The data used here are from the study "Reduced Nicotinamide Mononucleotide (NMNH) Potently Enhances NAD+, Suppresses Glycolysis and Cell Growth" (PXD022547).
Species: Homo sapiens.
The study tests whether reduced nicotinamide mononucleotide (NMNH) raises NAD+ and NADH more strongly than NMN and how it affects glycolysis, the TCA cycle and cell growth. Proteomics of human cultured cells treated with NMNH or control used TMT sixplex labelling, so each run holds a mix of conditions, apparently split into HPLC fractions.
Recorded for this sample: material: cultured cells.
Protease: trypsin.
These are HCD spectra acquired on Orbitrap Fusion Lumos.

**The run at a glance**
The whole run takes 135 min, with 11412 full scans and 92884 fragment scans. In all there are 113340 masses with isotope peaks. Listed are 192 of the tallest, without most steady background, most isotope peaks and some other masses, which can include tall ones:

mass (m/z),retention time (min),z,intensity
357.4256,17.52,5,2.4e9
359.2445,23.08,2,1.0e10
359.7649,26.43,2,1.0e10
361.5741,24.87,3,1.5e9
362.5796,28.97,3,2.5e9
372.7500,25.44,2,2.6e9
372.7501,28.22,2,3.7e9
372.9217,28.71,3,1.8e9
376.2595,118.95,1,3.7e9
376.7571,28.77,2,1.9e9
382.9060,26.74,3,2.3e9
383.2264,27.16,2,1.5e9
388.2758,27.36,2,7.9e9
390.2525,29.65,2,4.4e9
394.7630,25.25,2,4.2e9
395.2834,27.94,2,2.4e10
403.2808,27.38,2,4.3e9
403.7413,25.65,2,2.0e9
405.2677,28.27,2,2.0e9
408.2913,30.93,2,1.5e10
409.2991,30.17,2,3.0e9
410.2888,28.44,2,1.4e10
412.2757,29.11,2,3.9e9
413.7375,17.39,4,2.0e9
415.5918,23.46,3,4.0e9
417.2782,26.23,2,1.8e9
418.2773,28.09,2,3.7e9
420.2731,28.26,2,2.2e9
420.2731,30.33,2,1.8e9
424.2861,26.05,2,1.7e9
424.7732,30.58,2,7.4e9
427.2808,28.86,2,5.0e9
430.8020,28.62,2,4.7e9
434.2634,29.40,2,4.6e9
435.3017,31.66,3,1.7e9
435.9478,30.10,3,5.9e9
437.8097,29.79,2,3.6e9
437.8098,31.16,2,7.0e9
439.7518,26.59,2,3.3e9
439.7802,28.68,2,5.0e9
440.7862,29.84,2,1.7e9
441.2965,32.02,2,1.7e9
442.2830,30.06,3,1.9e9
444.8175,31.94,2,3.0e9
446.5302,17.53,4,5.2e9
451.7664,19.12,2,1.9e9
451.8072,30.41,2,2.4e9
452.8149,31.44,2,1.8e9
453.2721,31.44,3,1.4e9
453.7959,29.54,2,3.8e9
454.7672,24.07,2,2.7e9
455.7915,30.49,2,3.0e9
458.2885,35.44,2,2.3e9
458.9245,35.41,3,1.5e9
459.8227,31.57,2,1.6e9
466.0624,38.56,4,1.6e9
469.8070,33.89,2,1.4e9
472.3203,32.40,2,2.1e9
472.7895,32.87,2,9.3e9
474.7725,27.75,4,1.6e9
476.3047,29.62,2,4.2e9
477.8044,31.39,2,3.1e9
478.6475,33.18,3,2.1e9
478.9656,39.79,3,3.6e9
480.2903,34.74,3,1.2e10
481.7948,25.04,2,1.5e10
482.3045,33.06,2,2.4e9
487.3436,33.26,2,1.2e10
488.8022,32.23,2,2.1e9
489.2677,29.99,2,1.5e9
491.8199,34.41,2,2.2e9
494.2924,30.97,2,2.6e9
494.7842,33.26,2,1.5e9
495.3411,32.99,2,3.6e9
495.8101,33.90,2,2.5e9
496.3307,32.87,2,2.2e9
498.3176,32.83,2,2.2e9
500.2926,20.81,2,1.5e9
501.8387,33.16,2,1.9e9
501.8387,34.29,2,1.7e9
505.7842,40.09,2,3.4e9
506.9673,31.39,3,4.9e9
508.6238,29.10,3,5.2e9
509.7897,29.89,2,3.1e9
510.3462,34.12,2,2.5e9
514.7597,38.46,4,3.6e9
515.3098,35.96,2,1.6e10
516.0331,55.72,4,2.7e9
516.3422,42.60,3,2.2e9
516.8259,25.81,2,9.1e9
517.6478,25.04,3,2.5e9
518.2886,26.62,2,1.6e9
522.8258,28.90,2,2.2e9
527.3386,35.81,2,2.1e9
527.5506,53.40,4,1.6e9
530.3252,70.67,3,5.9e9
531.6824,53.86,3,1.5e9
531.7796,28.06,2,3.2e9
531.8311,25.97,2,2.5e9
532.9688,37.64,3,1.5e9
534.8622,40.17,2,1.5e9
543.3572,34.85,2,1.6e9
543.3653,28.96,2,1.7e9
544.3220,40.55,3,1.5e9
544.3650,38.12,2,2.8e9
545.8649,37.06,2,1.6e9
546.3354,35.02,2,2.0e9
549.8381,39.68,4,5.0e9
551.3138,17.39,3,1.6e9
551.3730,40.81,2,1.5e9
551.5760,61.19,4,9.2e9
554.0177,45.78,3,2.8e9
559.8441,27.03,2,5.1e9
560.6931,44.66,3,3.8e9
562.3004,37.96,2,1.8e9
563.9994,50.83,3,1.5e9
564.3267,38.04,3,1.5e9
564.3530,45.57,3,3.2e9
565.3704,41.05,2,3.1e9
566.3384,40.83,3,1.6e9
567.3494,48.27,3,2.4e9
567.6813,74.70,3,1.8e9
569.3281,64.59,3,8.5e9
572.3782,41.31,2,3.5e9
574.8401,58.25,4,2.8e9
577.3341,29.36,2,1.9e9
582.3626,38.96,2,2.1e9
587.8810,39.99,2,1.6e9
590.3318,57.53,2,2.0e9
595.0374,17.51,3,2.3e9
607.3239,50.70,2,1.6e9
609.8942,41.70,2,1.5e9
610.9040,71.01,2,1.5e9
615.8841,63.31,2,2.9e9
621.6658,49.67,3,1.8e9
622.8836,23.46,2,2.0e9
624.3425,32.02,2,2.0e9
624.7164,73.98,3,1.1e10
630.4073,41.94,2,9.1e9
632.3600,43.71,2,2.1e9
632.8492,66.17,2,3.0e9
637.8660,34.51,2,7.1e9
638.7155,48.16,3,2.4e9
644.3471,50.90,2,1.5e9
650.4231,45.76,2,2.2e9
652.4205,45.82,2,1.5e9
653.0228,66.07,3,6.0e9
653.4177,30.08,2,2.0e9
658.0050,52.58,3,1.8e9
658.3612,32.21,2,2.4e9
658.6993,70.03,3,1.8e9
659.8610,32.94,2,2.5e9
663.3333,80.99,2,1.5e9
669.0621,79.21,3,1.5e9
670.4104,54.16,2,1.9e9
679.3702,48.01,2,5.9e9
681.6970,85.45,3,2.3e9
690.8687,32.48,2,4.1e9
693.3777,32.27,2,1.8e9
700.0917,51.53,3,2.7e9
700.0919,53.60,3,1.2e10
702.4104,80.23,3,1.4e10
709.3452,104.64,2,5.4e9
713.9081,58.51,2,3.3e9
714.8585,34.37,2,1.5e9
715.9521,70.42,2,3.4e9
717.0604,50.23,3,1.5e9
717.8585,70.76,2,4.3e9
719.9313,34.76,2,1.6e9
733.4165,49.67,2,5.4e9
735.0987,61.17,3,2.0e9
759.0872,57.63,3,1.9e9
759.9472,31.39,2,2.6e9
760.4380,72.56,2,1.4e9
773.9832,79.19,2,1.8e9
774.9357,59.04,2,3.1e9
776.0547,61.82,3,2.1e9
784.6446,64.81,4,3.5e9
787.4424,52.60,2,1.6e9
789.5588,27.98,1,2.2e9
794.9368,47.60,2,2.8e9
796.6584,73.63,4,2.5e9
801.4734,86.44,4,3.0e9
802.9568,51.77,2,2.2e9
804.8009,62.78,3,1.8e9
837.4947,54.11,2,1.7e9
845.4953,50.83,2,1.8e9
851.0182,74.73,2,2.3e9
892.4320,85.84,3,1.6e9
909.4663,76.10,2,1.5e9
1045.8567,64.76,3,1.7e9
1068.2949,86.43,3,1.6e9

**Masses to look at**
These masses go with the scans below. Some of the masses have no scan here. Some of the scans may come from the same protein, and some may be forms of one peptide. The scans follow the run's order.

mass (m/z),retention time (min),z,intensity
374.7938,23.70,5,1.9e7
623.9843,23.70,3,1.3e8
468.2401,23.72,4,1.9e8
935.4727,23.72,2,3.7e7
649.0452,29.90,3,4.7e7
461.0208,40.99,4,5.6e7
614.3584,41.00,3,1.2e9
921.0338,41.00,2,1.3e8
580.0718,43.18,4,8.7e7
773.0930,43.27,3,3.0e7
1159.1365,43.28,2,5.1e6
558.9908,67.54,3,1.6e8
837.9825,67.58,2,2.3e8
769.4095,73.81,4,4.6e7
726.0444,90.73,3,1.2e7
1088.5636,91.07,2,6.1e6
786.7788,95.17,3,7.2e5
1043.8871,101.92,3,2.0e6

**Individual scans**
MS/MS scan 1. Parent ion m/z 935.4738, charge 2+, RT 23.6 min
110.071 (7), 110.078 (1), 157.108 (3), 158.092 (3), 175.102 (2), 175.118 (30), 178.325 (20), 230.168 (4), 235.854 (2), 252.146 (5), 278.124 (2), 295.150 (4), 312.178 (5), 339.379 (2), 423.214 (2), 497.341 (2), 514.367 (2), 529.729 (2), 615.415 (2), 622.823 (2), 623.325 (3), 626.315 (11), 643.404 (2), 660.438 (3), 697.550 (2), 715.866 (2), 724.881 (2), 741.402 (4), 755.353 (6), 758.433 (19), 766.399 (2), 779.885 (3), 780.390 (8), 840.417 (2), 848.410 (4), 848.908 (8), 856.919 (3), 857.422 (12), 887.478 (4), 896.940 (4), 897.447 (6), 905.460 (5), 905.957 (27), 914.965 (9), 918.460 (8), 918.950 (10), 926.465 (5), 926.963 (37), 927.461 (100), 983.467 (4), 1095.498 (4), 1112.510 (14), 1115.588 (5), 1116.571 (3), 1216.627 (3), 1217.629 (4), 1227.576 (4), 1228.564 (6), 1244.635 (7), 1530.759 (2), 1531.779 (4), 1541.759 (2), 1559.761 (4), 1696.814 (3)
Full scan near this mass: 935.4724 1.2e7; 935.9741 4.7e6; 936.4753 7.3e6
Hits:
1. RK[TMT6plex]EDEVEEWQHR: 0.99
Protein: Ezrin (EZR, P15311)
Interpreted peaks: immonium H (110.07); y(1)-H2O (157.11); y(1)-NH3 (158.09); y(1) (175.12); cleaved tag (230.17); y(2)-NH3 (295.15); y(2) (312.18); y(3)-NH3 (423.21); b(2)-NH3 (497.34); b(2) (514.37); a(3) (615.42); b(8) 2+ (622.82); y(4) (626.32); b(3) (643.40); b(9) 2+ (715.87); b(4)-NH3 (741.40); y(5) (755.35); b(4) (758.43); b(10) 2+ (779.89); b(11) 2+ (848.41); y(11)-NH3 2+ (848.91); y(11) 2+ (857.42); b(5) (887.48); prec-H2O 2+ (926.47); prec-NH3 2+ (926.96); y(7) (983.47); y(8)-NH3 (1095.50); y(8) (1112.51); b(7) (1115.59); a(8) (1216.63); a(8) isotope (1217.63); b(8) (1244.64); b(10)-NH3 (1541.76); y(11)-NH3 (1696.81)

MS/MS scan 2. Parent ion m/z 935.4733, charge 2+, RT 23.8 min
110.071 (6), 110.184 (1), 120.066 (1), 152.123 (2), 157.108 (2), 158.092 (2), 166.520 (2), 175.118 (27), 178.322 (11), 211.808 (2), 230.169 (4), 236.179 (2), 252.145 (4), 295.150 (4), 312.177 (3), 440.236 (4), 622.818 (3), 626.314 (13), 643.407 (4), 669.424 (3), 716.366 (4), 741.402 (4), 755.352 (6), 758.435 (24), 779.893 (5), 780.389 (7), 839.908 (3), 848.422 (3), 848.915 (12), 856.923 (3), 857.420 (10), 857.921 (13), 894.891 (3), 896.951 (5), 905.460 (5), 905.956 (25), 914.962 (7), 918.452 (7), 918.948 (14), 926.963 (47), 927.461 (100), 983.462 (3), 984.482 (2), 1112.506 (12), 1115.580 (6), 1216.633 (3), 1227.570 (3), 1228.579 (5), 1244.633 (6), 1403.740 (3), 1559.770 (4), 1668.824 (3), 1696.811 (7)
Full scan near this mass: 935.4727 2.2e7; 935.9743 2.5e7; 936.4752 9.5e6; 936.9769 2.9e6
The same precursor as scan 1 and at about the same time. Shared peaks include that scan's b(11) 2+, y(1), y(2), y(4), y(5), y(7), y(8) and y(11) 2+.
Hits:
1. RK[TMT6plex]EDEVEEWQHR: 0.99
Protein: Ezrin (EZR, P15311)
Interpreted peaks: immonium H (110.07); y(1)-H2O (157.11); y(1)-NH3 (158.09); y(1) (175.12); cleaved tag (230.17); y(2)-NH3 (295.15); y(2) (312.18); y(3) (440.24); b(8) 2+ (622.82); y(4) (626.31); b(3) (643.41); b(4)-NH3 (741.40); y(5) (755.35); b(4) (758.44); b(10) 2+ (779.89); b(10) 2+ isotope (780.39); b(11)-NH3 2+ (839.91); b(11) 2+ (848.42); y(11)-NH3 2+ (848.92); y(11) 2+ (857.42); y(11) 2+ isotope (857.92); prec-NH3 2+ (926.96); prec-NH3 2+ isotope (927.46); y(7) (983.46); y(8) (1112.51); b(7) (1115.58); a(8) (1216.63); b(8) (1244.63); y(11)-NH3 (1696.81)

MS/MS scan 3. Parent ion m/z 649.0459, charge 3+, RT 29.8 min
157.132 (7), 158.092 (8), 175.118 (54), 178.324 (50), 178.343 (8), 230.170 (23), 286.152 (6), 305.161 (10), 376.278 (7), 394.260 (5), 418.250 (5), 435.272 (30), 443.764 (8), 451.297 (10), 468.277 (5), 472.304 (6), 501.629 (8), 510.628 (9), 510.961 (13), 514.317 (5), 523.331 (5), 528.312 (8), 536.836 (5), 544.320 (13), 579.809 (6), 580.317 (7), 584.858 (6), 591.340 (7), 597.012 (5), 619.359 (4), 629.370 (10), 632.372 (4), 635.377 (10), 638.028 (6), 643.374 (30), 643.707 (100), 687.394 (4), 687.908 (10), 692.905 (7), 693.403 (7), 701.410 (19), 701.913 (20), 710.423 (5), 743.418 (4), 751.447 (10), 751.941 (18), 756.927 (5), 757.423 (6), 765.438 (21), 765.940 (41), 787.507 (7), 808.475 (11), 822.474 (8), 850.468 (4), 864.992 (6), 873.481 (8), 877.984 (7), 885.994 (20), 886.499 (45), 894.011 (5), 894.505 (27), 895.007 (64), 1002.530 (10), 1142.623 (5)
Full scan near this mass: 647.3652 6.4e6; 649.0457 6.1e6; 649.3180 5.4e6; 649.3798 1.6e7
Hits:
1. [TMT6plex]-K[TMT6plex]AERELSEQIQR: 0.99
Protein: Ezrin (EZR, P15311)
Interpreted peaks: y(1)-NH3 (158.09); y(1) (175.12); cleaved tag (230.17); y(2)-NH3 (286.15); b(3) 2+ (394.26); b(4) 2+ (472.30); b(5)-NH3 2+ (528.31); b(5) 2+ (536.84); y(4) (544.32); y(9) 2+ (579.81); b(6)-NH3 2+ (584.86); prec-NH3 3+ (643.37); b(8)-NH3 2+ (692.91); b(8)-NH3 2+ isotope (693.40); b(8) 2+ (701.41); b(8) 2+ isotope (701.91); b(9)-NH3 2+ (756.93); b(9)-NH3 2+ isotope (757.42); b(9) 2+ (765.44); b(3) (787.51); y(7) (873.48); b(11) 2+ (885.99); y(8) (1002.53)

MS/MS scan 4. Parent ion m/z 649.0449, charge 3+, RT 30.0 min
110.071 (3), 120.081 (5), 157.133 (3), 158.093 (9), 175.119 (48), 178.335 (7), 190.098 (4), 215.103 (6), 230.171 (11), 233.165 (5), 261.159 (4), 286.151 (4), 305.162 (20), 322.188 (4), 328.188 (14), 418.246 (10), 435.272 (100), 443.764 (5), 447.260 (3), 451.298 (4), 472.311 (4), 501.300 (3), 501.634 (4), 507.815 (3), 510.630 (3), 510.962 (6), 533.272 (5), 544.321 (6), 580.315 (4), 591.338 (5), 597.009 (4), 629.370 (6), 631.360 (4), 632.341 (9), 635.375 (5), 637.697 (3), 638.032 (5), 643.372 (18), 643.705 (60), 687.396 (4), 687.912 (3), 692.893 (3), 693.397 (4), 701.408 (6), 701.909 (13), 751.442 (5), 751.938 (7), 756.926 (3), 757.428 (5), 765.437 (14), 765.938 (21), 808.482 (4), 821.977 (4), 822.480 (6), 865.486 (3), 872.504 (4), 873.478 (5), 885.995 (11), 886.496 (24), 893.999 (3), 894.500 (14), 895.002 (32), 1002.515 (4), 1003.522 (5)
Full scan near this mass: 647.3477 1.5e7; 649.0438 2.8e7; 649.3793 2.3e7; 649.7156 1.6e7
Same precursor as scan 3 and at about the same time. The peaks in common include scan 3's b(4) 2+, b(8) 2+, b(9) 2+, b(11) 2+, y(1), y(4), y(7) and y(8).
Hits:
1. [TMT6plex]-K[TMT6plex]AERELSEQIQR: 0.99
Protein: Ezrin (EZR, P15311)
Interpreted peaks: y(1)-NH3 (158.09); y(1) (175.12); cleaved tag (230.17); y(2)-NH3 (286.15); b(4) 2+ (472.31); y(4) (544.32); prec-NH3 3+ (643.37); b(8)-NH3 2+ (692.89); b(8)-NH3 2+ isotope (693.40); b(8) 2+ (701.41); b(9)-NH3 2+ (756.93); b(9)-NH3 2+ isotope (757.43); b(9) 2+ (765.44); b(9) 2+ isotope (765.94); b(10) 2+ (821.98); b(10) 2+ isotope (822.48); y(7) (873.48); b(11) 2+ (886.00); y(8) (1002.52); y(8) isotope (1003.52)

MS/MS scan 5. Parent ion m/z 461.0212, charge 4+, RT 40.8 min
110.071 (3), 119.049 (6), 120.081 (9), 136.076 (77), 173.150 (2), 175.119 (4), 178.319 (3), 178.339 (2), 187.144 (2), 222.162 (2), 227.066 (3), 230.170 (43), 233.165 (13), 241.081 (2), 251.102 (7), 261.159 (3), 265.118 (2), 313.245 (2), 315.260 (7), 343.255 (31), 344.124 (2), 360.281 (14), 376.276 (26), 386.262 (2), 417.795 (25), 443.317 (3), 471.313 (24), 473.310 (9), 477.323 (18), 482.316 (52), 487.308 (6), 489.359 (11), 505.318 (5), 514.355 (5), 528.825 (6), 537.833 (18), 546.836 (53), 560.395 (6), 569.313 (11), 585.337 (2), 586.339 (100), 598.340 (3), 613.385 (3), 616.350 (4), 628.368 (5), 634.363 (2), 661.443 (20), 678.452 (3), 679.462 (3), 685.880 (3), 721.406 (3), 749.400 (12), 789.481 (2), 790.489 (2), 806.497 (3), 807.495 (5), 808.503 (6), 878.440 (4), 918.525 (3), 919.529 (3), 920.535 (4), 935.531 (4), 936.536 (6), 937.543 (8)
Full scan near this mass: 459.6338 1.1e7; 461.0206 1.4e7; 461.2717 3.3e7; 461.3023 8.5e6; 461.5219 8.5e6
Hits:
1. [TMT6plex]-LQDYEEK[TMT6plex]TK[TMT6plex]: 0.99
Protein: Ezrin (EZR, P15311)
Interpreted peaks: immonium Y (136.08); cleaved tag (230.17); a(1) (315.26); b(1) (343.26); y(1) (376.28); y(3) 2+ (417.80); a(2) (443.32); b(2) (471.31); y(4)-H2O 2+ (473.31); y(2) (477.32); y(4) 2+ (482.32); int(EK[TMT6plex]) (487.31); y(5)-H2O 2+ (537.83); y(5) 2+ (546.84); b(3)-NH3 (569.31); b(3) (586.34); int(EEK[TMT6plex]-H2O) (598.34); int(EEK[TMT6plex]) (616.35); y(6) 2+ (628.37); y(7) 2+ (685.88); a(4) (721.41); b(4) (749.40); b(5) (878.44)

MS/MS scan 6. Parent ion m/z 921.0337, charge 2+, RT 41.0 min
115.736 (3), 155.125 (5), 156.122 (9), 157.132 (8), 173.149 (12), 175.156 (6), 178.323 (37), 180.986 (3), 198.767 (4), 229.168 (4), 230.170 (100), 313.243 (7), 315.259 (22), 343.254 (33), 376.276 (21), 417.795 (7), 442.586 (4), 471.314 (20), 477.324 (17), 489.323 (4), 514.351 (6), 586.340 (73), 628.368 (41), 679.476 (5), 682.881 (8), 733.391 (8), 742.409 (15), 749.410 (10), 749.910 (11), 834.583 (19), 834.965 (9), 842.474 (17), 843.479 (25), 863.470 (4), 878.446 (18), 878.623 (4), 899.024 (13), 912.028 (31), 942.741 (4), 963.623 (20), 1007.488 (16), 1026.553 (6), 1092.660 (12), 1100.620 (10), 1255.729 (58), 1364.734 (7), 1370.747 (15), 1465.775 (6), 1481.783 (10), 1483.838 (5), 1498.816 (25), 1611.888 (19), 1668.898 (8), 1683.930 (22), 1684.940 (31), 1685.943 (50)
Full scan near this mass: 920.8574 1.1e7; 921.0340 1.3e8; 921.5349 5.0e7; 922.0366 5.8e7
The same neutral mass as scan 5, at another charge and at about the same time. Shared peaks include that scan's b(1), b(2), b(3), b(4), b(5), y(1), y(2) and y(6) 2+.
Hits:
1. [TMT6plex]-LQDYEEK[TMT6plex]TK[TMT6plex]: 0.99
Protein: Ezrin (EZR, P15311)
Interpreted peaks: cleaved tag (230.17); a(1) (315.26); b(1) (343.25); y(1) (376.28); b(2) (471.31); y(2) (477.32); b(3) (586.34); y(6) 2+ (628.37); b(7) 2+ (682.88); b(4) (749.41); y(8) 2+ (749.91); y(3) (834.58); b(5) (878.45); prec-H2O 2+ (912.03); y(4) (963.62); b(6) (1007.49); y(5) (1092.66); y(6) (1255.73); b(7) (1364.73); y(7) (1370.75); y(8)-NH3 (1481.78); y(8) (1498.82)

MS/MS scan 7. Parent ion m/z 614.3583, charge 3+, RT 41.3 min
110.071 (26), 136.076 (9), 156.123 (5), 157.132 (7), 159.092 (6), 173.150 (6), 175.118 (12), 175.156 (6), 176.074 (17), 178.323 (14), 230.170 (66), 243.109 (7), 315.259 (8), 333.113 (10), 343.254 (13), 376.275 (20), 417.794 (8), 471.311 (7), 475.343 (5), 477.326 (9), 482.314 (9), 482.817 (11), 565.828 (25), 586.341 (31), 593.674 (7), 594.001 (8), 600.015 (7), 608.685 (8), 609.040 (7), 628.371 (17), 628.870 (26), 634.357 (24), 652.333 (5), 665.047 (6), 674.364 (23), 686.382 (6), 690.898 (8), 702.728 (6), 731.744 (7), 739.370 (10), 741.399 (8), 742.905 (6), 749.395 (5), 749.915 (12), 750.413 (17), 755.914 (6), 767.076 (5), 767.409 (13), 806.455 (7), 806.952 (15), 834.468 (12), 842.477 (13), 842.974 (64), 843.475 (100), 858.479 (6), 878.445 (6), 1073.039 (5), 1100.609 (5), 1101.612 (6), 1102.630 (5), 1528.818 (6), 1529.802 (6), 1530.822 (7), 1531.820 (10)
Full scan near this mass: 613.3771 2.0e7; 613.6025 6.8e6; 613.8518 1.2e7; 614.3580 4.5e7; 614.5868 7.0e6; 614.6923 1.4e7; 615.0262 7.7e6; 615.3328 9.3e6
The same neutral mass as scan 6, at another charge and at about the same time. The peaks in common include scan 6's b(2), b(3), b(4), b(5), y(1), y(2), y(6) 2+ and y(8) 2+.
Hits:
1. [TMT6plex]-LQDYEEK[TMT6plex]TK[TMT6plex]: 0.99
Protein: Ezrin (EZR, P15311)
Interpreted peaks: immonium Y (136.08); cleaved tag (230.17); a(1) (315.26); b(1) (343.25); y(1) (376.28); y(3) 2+ (417.79); b(2) (471.31); y(2) (477.33); y(4) 2+ (482.31); y(4) 2+ isotope (482.82); b(3) (586.34); prec-NH3 3+ (608.69); y(6) 2+ (628.37); y(6) 2+ isotope (628.87); b(7)-NH3 2+ (674.36); y(8)-NH3 2+ (741.40); b(4) (749.40); y(8) 2+ (749.92); y(8) 2+ isotope (750.41); b(5) (878.45)

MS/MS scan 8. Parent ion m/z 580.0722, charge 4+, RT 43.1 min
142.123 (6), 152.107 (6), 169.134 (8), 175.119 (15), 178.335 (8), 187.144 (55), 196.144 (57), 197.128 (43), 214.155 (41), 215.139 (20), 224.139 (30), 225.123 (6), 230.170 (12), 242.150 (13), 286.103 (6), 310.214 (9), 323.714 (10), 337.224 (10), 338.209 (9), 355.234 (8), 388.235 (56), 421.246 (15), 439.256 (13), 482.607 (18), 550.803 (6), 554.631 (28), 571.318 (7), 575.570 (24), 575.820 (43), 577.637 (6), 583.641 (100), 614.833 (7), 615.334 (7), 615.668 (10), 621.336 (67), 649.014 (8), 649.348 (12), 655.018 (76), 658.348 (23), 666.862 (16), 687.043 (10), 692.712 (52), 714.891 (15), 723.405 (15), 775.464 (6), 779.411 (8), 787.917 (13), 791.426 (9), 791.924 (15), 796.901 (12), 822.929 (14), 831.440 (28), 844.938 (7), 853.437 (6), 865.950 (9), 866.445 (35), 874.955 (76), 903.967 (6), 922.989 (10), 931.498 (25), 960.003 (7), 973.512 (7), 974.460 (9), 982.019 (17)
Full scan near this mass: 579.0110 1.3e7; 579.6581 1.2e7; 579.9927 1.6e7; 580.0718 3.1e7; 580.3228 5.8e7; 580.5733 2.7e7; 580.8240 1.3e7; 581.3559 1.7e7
Hits:
1. QLLTLSSELSQARDENK[TMT6plex]R: 0.99
Protein: Ezrin (EZR, P15311)
Interpreted peaks: y(1) (175.12); int(LT-CO) (187.14); int(LT-H2O) (197.13); a(2) (214.16); int(LT) (215.14); b(2)-H2O (224.14); b(2)-NH3 (225.12); cleaved tag (230.17); b(2) (242.15); y(3) 2+ (323.71); b(3)-H2O (337.22); b(3)-NH3 (338.21); b(3) (355.23); y(4) 2+ (388.24); b(4)-NH3 (439.26); y(10) 3+ (482.61); y(7)-NH3 2+ (550.80); y(12) 3+ (554.63); prec-H2O 4+ (575.57); prec-NH3 4+ (575.82); y(13) 3+ (583.64); y(8)-NH3 2+ (614.83); y(8)-NH3 2+ isotope (615.33); y(14) 3+ (621.34); y(15) 3+ (655.02); y(9)-NH3 2+ (658.35); y(9) 2+ (666.86); y(16) 3+ (692.71); y(10)-NH3 2+ (714.89); y(10) 2+ (723.41); y(4) (775.46); y(11)-NH3 2+ (779.41); y(12)-NH3 2+ (822.93); y(12) 2+ (831.44); y(13)-H2O 2+ (865.95); y(13)-NH3 2+ (866.45); y(13) 2+ (874.96); y(14)-NH3 2+ (922.99); y(14) 2+ (931.50); y(15)-NH3 2+ (973.51); y(15) 2+ (982.02)

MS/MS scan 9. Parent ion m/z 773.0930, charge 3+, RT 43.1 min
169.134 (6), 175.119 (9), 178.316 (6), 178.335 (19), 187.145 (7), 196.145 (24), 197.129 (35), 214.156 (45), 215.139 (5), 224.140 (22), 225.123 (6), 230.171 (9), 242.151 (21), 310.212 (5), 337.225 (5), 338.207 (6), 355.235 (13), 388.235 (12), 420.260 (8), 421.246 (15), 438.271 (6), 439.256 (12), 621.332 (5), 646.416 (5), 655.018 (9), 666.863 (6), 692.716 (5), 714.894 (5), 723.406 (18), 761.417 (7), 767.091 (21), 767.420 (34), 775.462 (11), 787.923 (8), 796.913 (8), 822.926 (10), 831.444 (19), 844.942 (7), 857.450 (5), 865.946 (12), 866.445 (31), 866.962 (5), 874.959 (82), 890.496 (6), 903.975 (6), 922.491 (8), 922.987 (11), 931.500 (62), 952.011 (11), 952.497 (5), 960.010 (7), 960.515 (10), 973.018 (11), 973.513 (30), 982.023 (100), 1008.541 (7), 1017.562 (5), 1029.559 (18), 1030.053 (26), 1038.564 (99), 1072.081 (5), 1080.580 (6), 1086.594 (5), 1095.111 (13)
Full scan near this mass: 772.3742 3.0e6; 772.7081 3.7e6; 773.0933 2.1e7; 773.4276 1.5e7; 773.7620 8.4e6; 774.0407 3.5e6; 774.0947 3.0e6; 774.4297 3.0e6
The same neutral mass as scan 8, in a different charge state and at about the same time. The peaks in common include that scan's y(9) 2+, y(10) 2+, y(12) 2+, y(13) 2+, y(14) 2+, y(15) 2+, y(15) 3+ and y(16) 3+.
Hits:
1. QLLTLSSELSQARDENK[TMT6plex]R: 0.99
Protein: Ezrin (EZR, P15311)
Interpreted peaks: y(1) (175.12); int(LT-CO) (187.15); int(LT-H2O) (197.13); a(2) (214.16); int(LT) (215.14); b(2)-H2O (224.14); b(2)-NH3 (225.12); cleaved tag (230.17); b(2) (242.15); b(3)-H2O (337.23); b(3)-NH3 (338.21); b(3) (355.24); y(4) 2+ (388.24); b(4)-H2O (438.27); b(4)-NH3 (439.26); y(3) (646.42); y(15) 3+ (655.02); y(9) 2+ (666.86); y(16) 3+ (692.72); y(10)-NH3 2+ (714.89); y(10) 2+ (723.41); prec-H2O 3+ (767.09); prec-NH3 3+ (767.42); y(4) (775.46); y(11) 2+ (787.92); y(12)-NH3 2+ (822.93); y(12) 2+ (831.44); y(13)-H2O 2+ (865.95); y(13)-NH3 2+ (866.45); y(13) 2+ (874.96); y(5) (890.50); y(14)-H2O 2+ (922.49); y(14)-NH3 2+ (922.99); y(14) 2+ (931.50); y(15)-H2O 2+ (973.02); y(15)-NH3 2+ (973.51); y(15) 2+ (982.02); y(6)-NH3 (1029.56); y(16)-NH3 2+ (1030.05); y(16) 2+ (1038.56); b(17) 2+ (1072.08); y(17)-NH3 2+ (1086.59); y(17) 2+ (1095.11)

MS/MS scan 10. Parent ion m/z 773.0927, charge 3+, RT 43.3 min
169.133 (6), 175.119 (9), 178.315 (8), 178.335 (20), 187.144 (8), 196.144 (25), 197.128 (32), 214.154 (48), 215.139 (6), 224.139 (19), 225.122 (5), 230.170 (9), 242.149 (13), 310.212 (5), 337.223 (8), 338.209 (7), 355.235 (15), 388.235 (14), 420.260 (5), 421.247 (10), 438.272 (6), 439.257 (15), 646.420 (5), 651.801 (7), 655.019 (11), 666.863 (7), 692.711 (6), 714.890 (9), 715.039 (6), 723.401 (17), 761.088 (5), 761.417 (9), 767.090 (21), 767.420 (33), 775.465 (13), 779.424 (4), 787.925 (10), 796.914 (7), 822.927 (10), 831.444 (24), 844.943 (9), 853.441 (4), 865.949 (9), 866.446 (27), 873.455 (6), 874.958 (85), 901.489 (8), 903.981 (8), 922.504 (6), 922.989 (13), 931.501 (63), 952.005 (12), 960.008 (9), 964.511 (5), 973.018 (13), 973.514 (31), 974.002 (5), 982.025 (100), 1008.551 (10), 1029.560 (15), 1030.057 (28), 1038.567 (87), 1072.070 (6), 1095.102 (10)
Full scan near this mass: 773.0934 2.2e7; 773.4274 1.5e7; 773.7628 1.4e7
Same precursor as scan 9 and at about the same time. The peaks in common include that scan's y(12) 2+, y(13) 2+, y(14) 2+, y(15) 2+, y(15) 3+, y(16) 2+, y(16) 3+ and y(17) 2+.
Hits:
1. QLLTLSSELSQARDENK[TMT6plex]R: 0.99
Protein: Ezrin (EZR, P15311)
Interpreted peaks: y(1) (175.12); int(LT-CO) (187.14); int(LT-H2O) (197.13); a(2) (214.15); int(LT) (215.14); b(2)-H2O (224.14); b(2)-NH3 (225.12); cleaved tag (230.17); b(2) (242.15); b(3)-H2O (337.22); b(3)-NH3 (338.21); b(3) (355.24); y(4) 2+ (388.24); b(4)-H2O (438.27); b(4)-NH3 (439.26); y(3) (646.42); y(15) 3+ (655.02); y(9) 2+ (666.86); y(16) 3+ (692.71); y(10)-NH3 2+ (714.89); y(10) 2+ (723.40); prec-H2O 3+ (767.09); prec-NH3 3+ (767.42); y(4) (775.47); y(11) 2+ (787.93); y(12)-NH3 2+ (822.93); y(12) 2+ (831.44); y(13)-H2O 2+ (865.95); y(13)-NH3 2+ (866.45); y(5)-NH3 (873.46); y(13) 2+ (874.96); y(14)-H2O 2+ (922.50); y(14)-NH3 2+ (922.99); y(14) 2+ (931.50); y(15)-H2O 2+ (973.02); y(15)-NH3 2+ (973.51); y(15) 2+ (982.03); y(6)-NH3 (1029.56); y(16)-NH3 2+ (1030.06); y(16) 2+ (1038.57); b(17) 2+ (1072.07); y(17) 2+ (1095.10)

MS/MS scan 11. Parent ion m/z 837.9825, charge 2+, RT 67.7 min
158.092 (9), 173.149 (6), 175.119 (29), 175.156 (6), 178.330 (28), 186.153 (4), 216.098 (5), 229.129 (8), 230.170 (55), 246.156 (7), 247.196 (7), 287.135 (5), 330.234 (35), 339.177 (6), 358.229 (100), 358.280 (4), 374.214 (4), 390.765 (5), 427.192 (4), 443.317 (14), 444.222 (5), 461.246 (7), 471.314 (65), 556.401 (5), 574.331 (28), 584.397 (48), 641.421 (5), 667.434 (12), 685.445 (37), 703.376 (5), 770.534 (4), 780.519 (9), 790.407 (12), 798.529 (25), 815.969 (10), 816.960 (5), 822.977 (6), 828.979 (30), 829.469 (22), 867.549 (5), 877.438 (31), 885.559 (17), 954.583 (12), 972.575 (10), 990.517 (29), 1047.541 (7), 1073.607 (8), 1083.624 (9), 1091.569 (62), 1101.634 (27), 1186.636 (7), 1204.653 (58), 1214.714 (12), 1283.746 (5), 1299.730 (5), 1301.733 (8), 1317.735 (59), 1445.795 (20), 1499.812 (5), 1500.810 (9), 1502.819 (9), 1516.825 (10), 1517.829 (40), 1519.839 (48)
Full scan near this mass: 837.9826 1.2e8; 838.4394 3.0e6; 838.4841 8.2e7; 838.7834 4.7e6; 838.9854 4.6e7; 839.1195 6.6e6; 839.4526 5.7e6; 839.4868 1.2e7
Hits:
1. [TMT6plex]-QLLTLSSELSQAR: 0.99
Protein: Ezrin (EZR, P15311)
Interpreted peaks: y(1)-NH3 (158.09); y(1) (175.12); int(SQ) (216.10); y(2)-NH3 (229.13); cleaved tag (230.17); y(2) (246.16); int(SQA) (287.14); a(1) (330.23); b(1) (358.23); y(3) (374.21); a(2) (443.32); y(4)-NH3 (444.22); y(4) (461.25); b(2) (471.31); a(3) (556.40); y(5) (574.33); b(3) (584.40); b(4)-H2O (667.43); b(4) (685.45); y(6) (703.38); a(5) (770.53); b(5)-H2O (780.52); y(7) (790.41); b(5) (798.53); prec-H2O 2+ (828.98); prec-NH3 2+ (829.47); b(6)-H2O (867.55); y(8) (877.44); b(6) (885.56); b(7)-H2O (954.58); y(9) (990.52); b(8)-H2O (1083.62); y(10) (1091.57); b(8) (1101.63); y(11)-H2O (1186.64); y(11) (1204.65); b(9) (1214.71); b(10)-H2O (1283.75); y(12)-H2O (1299.73); y(12) (1317.74)

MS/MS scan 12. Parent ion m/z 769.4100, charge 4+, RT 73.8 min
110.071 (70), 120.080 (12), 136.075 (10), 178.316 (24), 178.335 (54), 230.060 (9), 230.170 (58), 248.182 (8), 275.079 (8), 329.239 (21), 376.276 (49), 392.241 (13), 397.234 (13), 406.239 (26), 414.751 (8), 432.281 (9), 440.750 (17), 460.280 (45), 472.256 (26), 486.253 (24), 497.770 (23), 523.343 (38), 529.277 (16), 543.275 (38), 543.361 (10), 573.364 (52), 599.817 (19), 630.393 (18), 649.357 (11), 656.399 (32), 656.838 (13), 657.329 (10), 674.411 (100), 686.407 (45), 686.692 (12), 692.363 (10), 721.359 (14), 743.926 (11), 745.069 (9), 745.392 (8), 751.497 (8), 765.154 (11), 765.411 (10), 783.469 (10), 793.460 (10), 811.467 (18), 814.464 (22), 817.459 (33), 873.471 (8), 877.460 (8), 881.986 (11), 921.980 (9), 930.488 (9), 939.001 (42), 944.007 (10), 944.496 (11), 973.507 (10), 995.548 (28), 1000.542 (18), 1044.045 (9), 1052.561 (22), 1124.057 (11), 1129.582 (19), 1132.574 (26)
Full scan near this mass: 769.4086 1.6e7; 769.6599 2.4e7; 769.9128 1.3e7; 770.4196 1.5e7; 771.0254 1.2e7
Hits:
1. [TMT6plex]-VMITHC[Carbamidomethyl]NLNEFK[TMT6plex]EWQYFK[TMT6plex]: 0.99
Protein: N-acetylgalactosaminyltransferase 7 (GALNT7, Q86SF2)
Interpreted peaks: immonium H (110.07); immonium F (120.08); immonium Y (136.08); cleaved tag (230.17); int(C[Carbamidomethyl]N) (275.08); b(1) (329.24); y(1) (376.28); b(5)-H2O 2+ (397.23); b(5) 2+ (406.24); a(2) (432.28); b(2) (460.28); b(6) 2+ (486.25); y(2) (523.34); b(7) 2+ (543.28); b(3) (573.36); b(8) 2+ (599.82); b(12) 3+ (649.36); b(4)-H2O (656.40); b(9) 2+ (656.84); b(4) (674.41); y(3) (686.41); b(13) 3+ (692.36); b(10) 2+ (721.36); y(7) 2+ (743.93); prec-NH3 4+ (765.15); prec-NH3 4+ isotope (765.41); a(5) (783.47); b(5)-H2O (793.46); b(5) (811.47); y(4) (814.46); y(8) 2+ (817.46); y(9)-NH3 2+ (873.47); y(9) 2+ (881.99); y(10)-NH3 2+ (930.49); y(10) 2+ (939.00); y(11) 2+ (995.55); y(5) (1000.54); y(12)-NH3 2+ (1044.05); y(12) 2+ (1052.56); y(13)-NH3 2+ (1124.06); y(6) (1129.58); y(13) 2+ (1132.57)

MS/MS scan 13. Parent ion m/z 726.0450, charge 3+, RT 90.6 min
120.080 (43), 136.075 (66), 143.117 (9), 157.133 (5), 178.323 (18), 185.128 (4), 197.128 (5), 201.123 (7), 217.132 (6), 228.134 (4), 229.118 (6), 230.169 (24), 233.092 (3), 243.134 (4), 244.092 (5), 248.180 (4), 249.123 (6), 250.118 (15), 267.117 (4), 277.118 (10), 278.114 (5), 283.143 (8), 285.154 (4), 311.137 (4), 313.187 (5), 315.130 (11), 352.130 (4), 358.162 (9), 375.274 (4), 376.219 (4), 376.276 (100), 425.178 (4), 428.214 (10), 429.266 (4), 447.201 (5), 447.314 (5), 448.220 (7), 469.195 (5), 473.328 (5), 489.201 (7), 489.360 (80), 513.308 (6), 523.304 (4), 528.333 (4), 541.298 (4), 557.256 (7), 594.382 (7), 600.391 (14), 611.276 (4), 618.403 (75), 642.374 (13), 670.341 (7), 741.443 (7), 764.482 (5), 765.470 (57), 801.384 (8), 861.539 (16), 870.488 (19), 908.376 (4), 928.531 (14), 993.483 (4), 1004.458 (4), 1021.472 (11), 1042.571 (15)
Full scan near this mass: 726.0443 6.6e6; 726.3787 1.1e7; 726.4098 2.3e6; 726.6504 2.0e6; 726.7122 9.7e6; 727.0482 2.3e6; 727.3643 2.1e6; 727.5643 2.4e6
Hits:
1. IAQDLEMYGINYFEIK[TMT6plex]: 0.99
Protein: Ezrin (EZR, P15311)
Interpreted peaks: immonium F (120.08); immonium Y (136.08); a(2) (157.13); b(2) (185.13); int(DL-CO) (201.12); int(IN) (228.13); int(DL) (229.12); cleaved tag (230.17); int(LE) (243.13); int(QD) (244.09); int(FE-CO) (249.12); int(NY-CO) (250.12); int(FE) (277.12); int(NY) (278.11); int(YF-CO) (283.14); int(GIN) (285.15); int(YF) (311.14); b(3) (313.19); int(AQD) (315.13); int(MYG) (352.13); int(DLE) (358.16); y(1) (376.28); b(4) (428.21); int(YGIN) (448.22); int(DLEM) (489.20); y(2) (489.36); b(5) (541.30); y(3)-H2O (600.39); y(3) (618.40); b(6) (670.34); y(4) (765.47); b(7) (801.38); y(5) (928.53); b(9) (1021.47); y(6) (1042.57)

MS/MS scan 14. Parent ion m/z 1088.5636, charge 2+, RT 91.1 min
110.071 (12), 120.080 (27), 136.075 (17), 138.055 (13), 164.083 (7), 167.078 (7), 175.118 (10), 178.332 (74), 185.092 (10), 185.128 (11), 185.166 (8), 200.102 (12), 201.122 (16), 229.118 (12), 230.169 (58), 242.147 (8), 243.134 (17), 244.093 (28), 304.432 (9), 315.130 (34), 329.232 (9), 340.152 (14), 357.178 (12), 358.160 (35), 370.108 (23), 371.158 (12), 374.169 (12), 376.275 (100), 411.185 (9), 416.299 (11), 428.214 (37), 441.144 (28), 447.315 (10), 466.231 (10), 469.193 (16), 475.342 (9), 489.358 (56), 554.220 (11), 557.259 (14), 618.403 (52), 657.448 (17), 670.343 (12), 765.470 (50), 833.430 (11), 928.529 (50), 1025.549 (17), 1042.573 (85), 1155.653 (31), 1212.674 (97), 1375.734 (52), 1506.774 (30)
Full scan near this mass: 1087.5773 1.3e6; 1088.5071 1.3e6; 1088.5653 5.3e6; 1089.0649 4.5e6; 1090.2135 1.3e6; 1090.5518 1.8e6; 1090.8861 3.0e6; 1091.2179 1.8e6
Same neutral mass as scan 13, in a different charge state and at about the same time. Shared peaks include that scan's b(4), b(6), y(1), y(2), y(3), y(4), y(5) and y(6).
Hits:
1. IAQDLEMYGINYFEIK[TMT6plex]: 0.99
Protein: Ezrin (EZR, P15311)
Interpreted peaks: immonium F (120.08); immonium Y (136.08); b(2) (185.13); int(AQ) (200.10); int(DL-CO) (201.12); int(DL) (229.12); cleaved tag (230.17); int(LE) (243.13); int(QD) (244.09); int(AQD) (315.13); int(DLE-H2O) (340.15); int(QDL) (357.18); int(DLE) (358.16); y(1) (376.28); b(4)-NH3 (411.19); b(4) (428.21); y(2) (489.36); int(NYFE) (554.22); y(3) (618.40); b(6) (670.34); y(4) (765.47); y(5) (928.53); y(6)-NH3 (1025.55); y(6) (1042.57); y(7) (1155.65); y(8) (1212.67); y(9) (1375.73); y(10) (1506.77)

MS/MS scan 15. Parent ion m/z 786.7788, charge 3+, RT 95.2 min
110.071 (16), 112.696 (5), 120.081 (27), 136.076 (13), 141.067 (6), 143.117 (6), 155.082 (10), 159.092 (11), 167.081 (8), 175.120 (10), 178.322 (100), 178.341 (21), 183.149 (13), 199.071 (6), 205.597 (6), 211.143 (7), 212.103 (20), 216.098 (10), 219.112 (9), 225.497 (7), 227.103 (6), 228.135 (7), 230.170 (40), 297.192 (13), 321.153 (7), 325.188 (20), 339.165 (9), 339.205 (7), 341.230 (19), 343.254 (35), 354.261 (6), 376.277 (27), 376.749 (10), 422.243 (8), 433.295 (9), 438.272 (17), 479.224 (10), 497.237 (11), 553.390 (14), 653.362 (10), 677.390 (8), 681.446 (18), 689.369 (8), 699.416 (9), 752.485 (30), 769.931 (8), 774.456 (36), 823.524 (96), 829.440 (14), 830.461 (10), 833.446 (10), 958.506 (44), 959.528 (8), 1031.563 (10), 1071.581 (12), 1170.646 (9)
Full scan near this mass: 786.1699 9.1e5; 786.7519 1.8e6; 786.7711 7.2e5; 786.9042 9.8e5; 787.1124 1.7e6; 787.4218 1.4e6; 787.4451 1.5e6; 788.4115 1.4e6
Hits:
1. [TMT6plex]-IPIQAAPGPSSAPIPGGLISQAS: 0.90
Protein: Adenine nucleotide translocase lysine N-methyltransferase (ANTKMT, Q9BQD7)
Interpreted peaks: int(PGG) (212.10); int(GGL) (228.14); cleaved tag (230.17); int(IPGG) (325.19); int(PGPS) (339.17); b(1) (343.25); int(PGGLI) (438.27); int(PGPSSA) (497.24); b(3) (553.39); b(4) (681.45); b(5) (752.49); b(6) (823.52); y(9) (829.44)

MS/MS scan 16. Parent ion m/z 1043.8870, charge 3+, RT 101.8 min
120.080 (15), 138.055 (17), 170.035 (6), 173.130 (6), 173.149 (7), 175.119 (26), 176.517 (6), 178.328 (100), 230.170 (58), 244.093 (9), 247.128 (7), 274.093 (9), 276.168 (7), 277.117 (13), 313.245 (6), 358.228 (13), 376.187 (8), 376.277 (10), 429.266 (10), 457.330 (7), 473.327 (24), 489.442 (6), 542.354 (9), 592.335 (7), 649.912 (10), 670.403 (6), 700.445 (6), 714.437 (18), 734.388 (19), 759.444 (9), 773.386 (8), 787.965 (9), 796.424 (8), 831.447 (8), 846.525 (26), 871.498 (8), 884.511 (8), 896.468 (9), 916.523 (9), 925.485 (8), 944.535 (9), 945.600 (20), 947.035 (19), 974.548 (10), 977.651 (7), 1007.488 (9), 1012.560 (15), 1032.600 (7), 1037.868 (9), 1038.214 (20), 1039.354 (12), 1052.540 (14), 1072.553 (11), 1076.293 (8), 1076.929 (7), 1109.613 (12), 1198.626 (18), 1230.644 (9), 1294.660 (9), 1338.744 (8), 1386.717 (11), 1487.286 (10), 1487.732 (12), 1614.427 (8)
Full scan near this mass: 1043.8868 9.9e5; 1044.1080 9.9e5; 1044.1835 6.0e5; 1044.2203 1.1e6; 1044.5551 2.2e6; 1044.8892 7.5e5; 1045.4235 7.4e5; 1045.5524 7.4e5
Hits:
1. [TMT6plex]-QAIQASIK[TMT6plex]EFGFNMVASDMISLDR: 0.99
Protein: N-acetylgalactosaminyltransferase 7 (GALNT7, Q86SF2)
Interpreted peaks: immonium F (120.08); y(1) (175.12); cleaved tag (230.17); b(1) (358.23); b(2) (429.27); b(3) (542.35); b(8) 2+ (649.91); b(4) (670.40); b(9) 2+ (714.44); y(6) (734.39); b(10) 2+ (787.97); b(13) 2+ (947.04); y(9) (1007.49); b(14) 2+ (1012.56); prec-H2O 3+ (1037.87); prec-NH3 3+ (1038.21); b(18) 2+ (1198.63); y(20) 2+ (1230.64); y(21) 2+ (1294.66); y(23) 2+ (1386.72)

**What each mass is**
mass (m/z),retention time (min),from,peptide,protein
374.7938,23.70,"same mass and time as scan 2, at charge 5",RK[TMT6plex]EDEVEEWQHR,EZR
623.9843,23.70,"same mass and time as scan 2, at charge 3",RK[TMT6plex]EDEVEEWQHR,EZR
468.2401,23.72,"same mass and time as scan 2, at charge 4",RK[TMT6plex]EDEVEEWQHR,EZR
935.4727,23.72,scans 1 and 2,RK[TMT6plex]EDEVEEWQHR,EZR
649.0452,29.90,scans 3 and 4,[TMT6plex]-K[TMT6plex]AERELSEQIQR,EZR
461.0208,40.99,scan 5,[TMT6plex]-LQDYEEK[TMT6plex]TK[TMT6plex],EZR
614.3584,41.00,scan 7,[TMT6plex]-LQDYEEK[TMT6plex]TK[TMT6plex],EZR
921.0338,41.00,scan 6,[TMT6plex]-LQDYEEK[TMT6plex]TK[TMT6plex],EZR
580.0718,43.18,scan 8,QLLTLSSELSQARDENK[TMT6plex]R,EZR
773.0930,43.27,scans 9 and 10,QLLTLSSELSQARDENK[TMT6plex]R,EZR
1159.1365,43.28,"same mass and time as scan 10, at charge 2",QLLTLSSELSQARDENK[TMT6plex]R,EZR
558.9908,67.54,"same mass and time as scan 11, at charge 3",[TMT6plex]-QLLTLSSELSQAR,EZR
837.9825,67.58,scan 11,[TMT6plex]-QLLTLSSELSQAR,EZR
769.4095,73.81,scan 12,[TMT6plex]-VMITHC[Carbamidomethyl]NLNEFK[TMT6plex]EWQYFK[TMT6plex],GALNT7
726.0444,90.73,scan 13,IAQDLEMYGINYFEIK[TMT6plex],EZR
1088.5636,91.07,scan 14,IAQDLEMYGINYFEIK[TMT6plex],EZR
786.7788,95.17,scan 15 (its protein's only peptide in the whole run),[TMT6plex]-IPIQAAPGPSSAPIPGGLISQAS,ANTKMT (rests on one peptide)
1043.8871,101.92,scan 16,[TMT6plex]-QAIQASIK[TMT6plex]EFGFNMVASDMISLDR,GALNT7

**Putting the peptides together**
- Scans 1, 2, 3, 4, 5, 6, 7, 8, 9, 10, 11, 13 and 14: 6 peptides of Ezrin (EZR, P15311). These scans cover residues 194-209, 351-371, 437-448 and 530-547 of its 586 residues.
- Scans 12 and 16: 2 peptides of N-acetylgalactosaminyltransferase 7 (GALNT7, Q86SF2). These scans cover residues 164-187 and 595-612 of its 657 residues.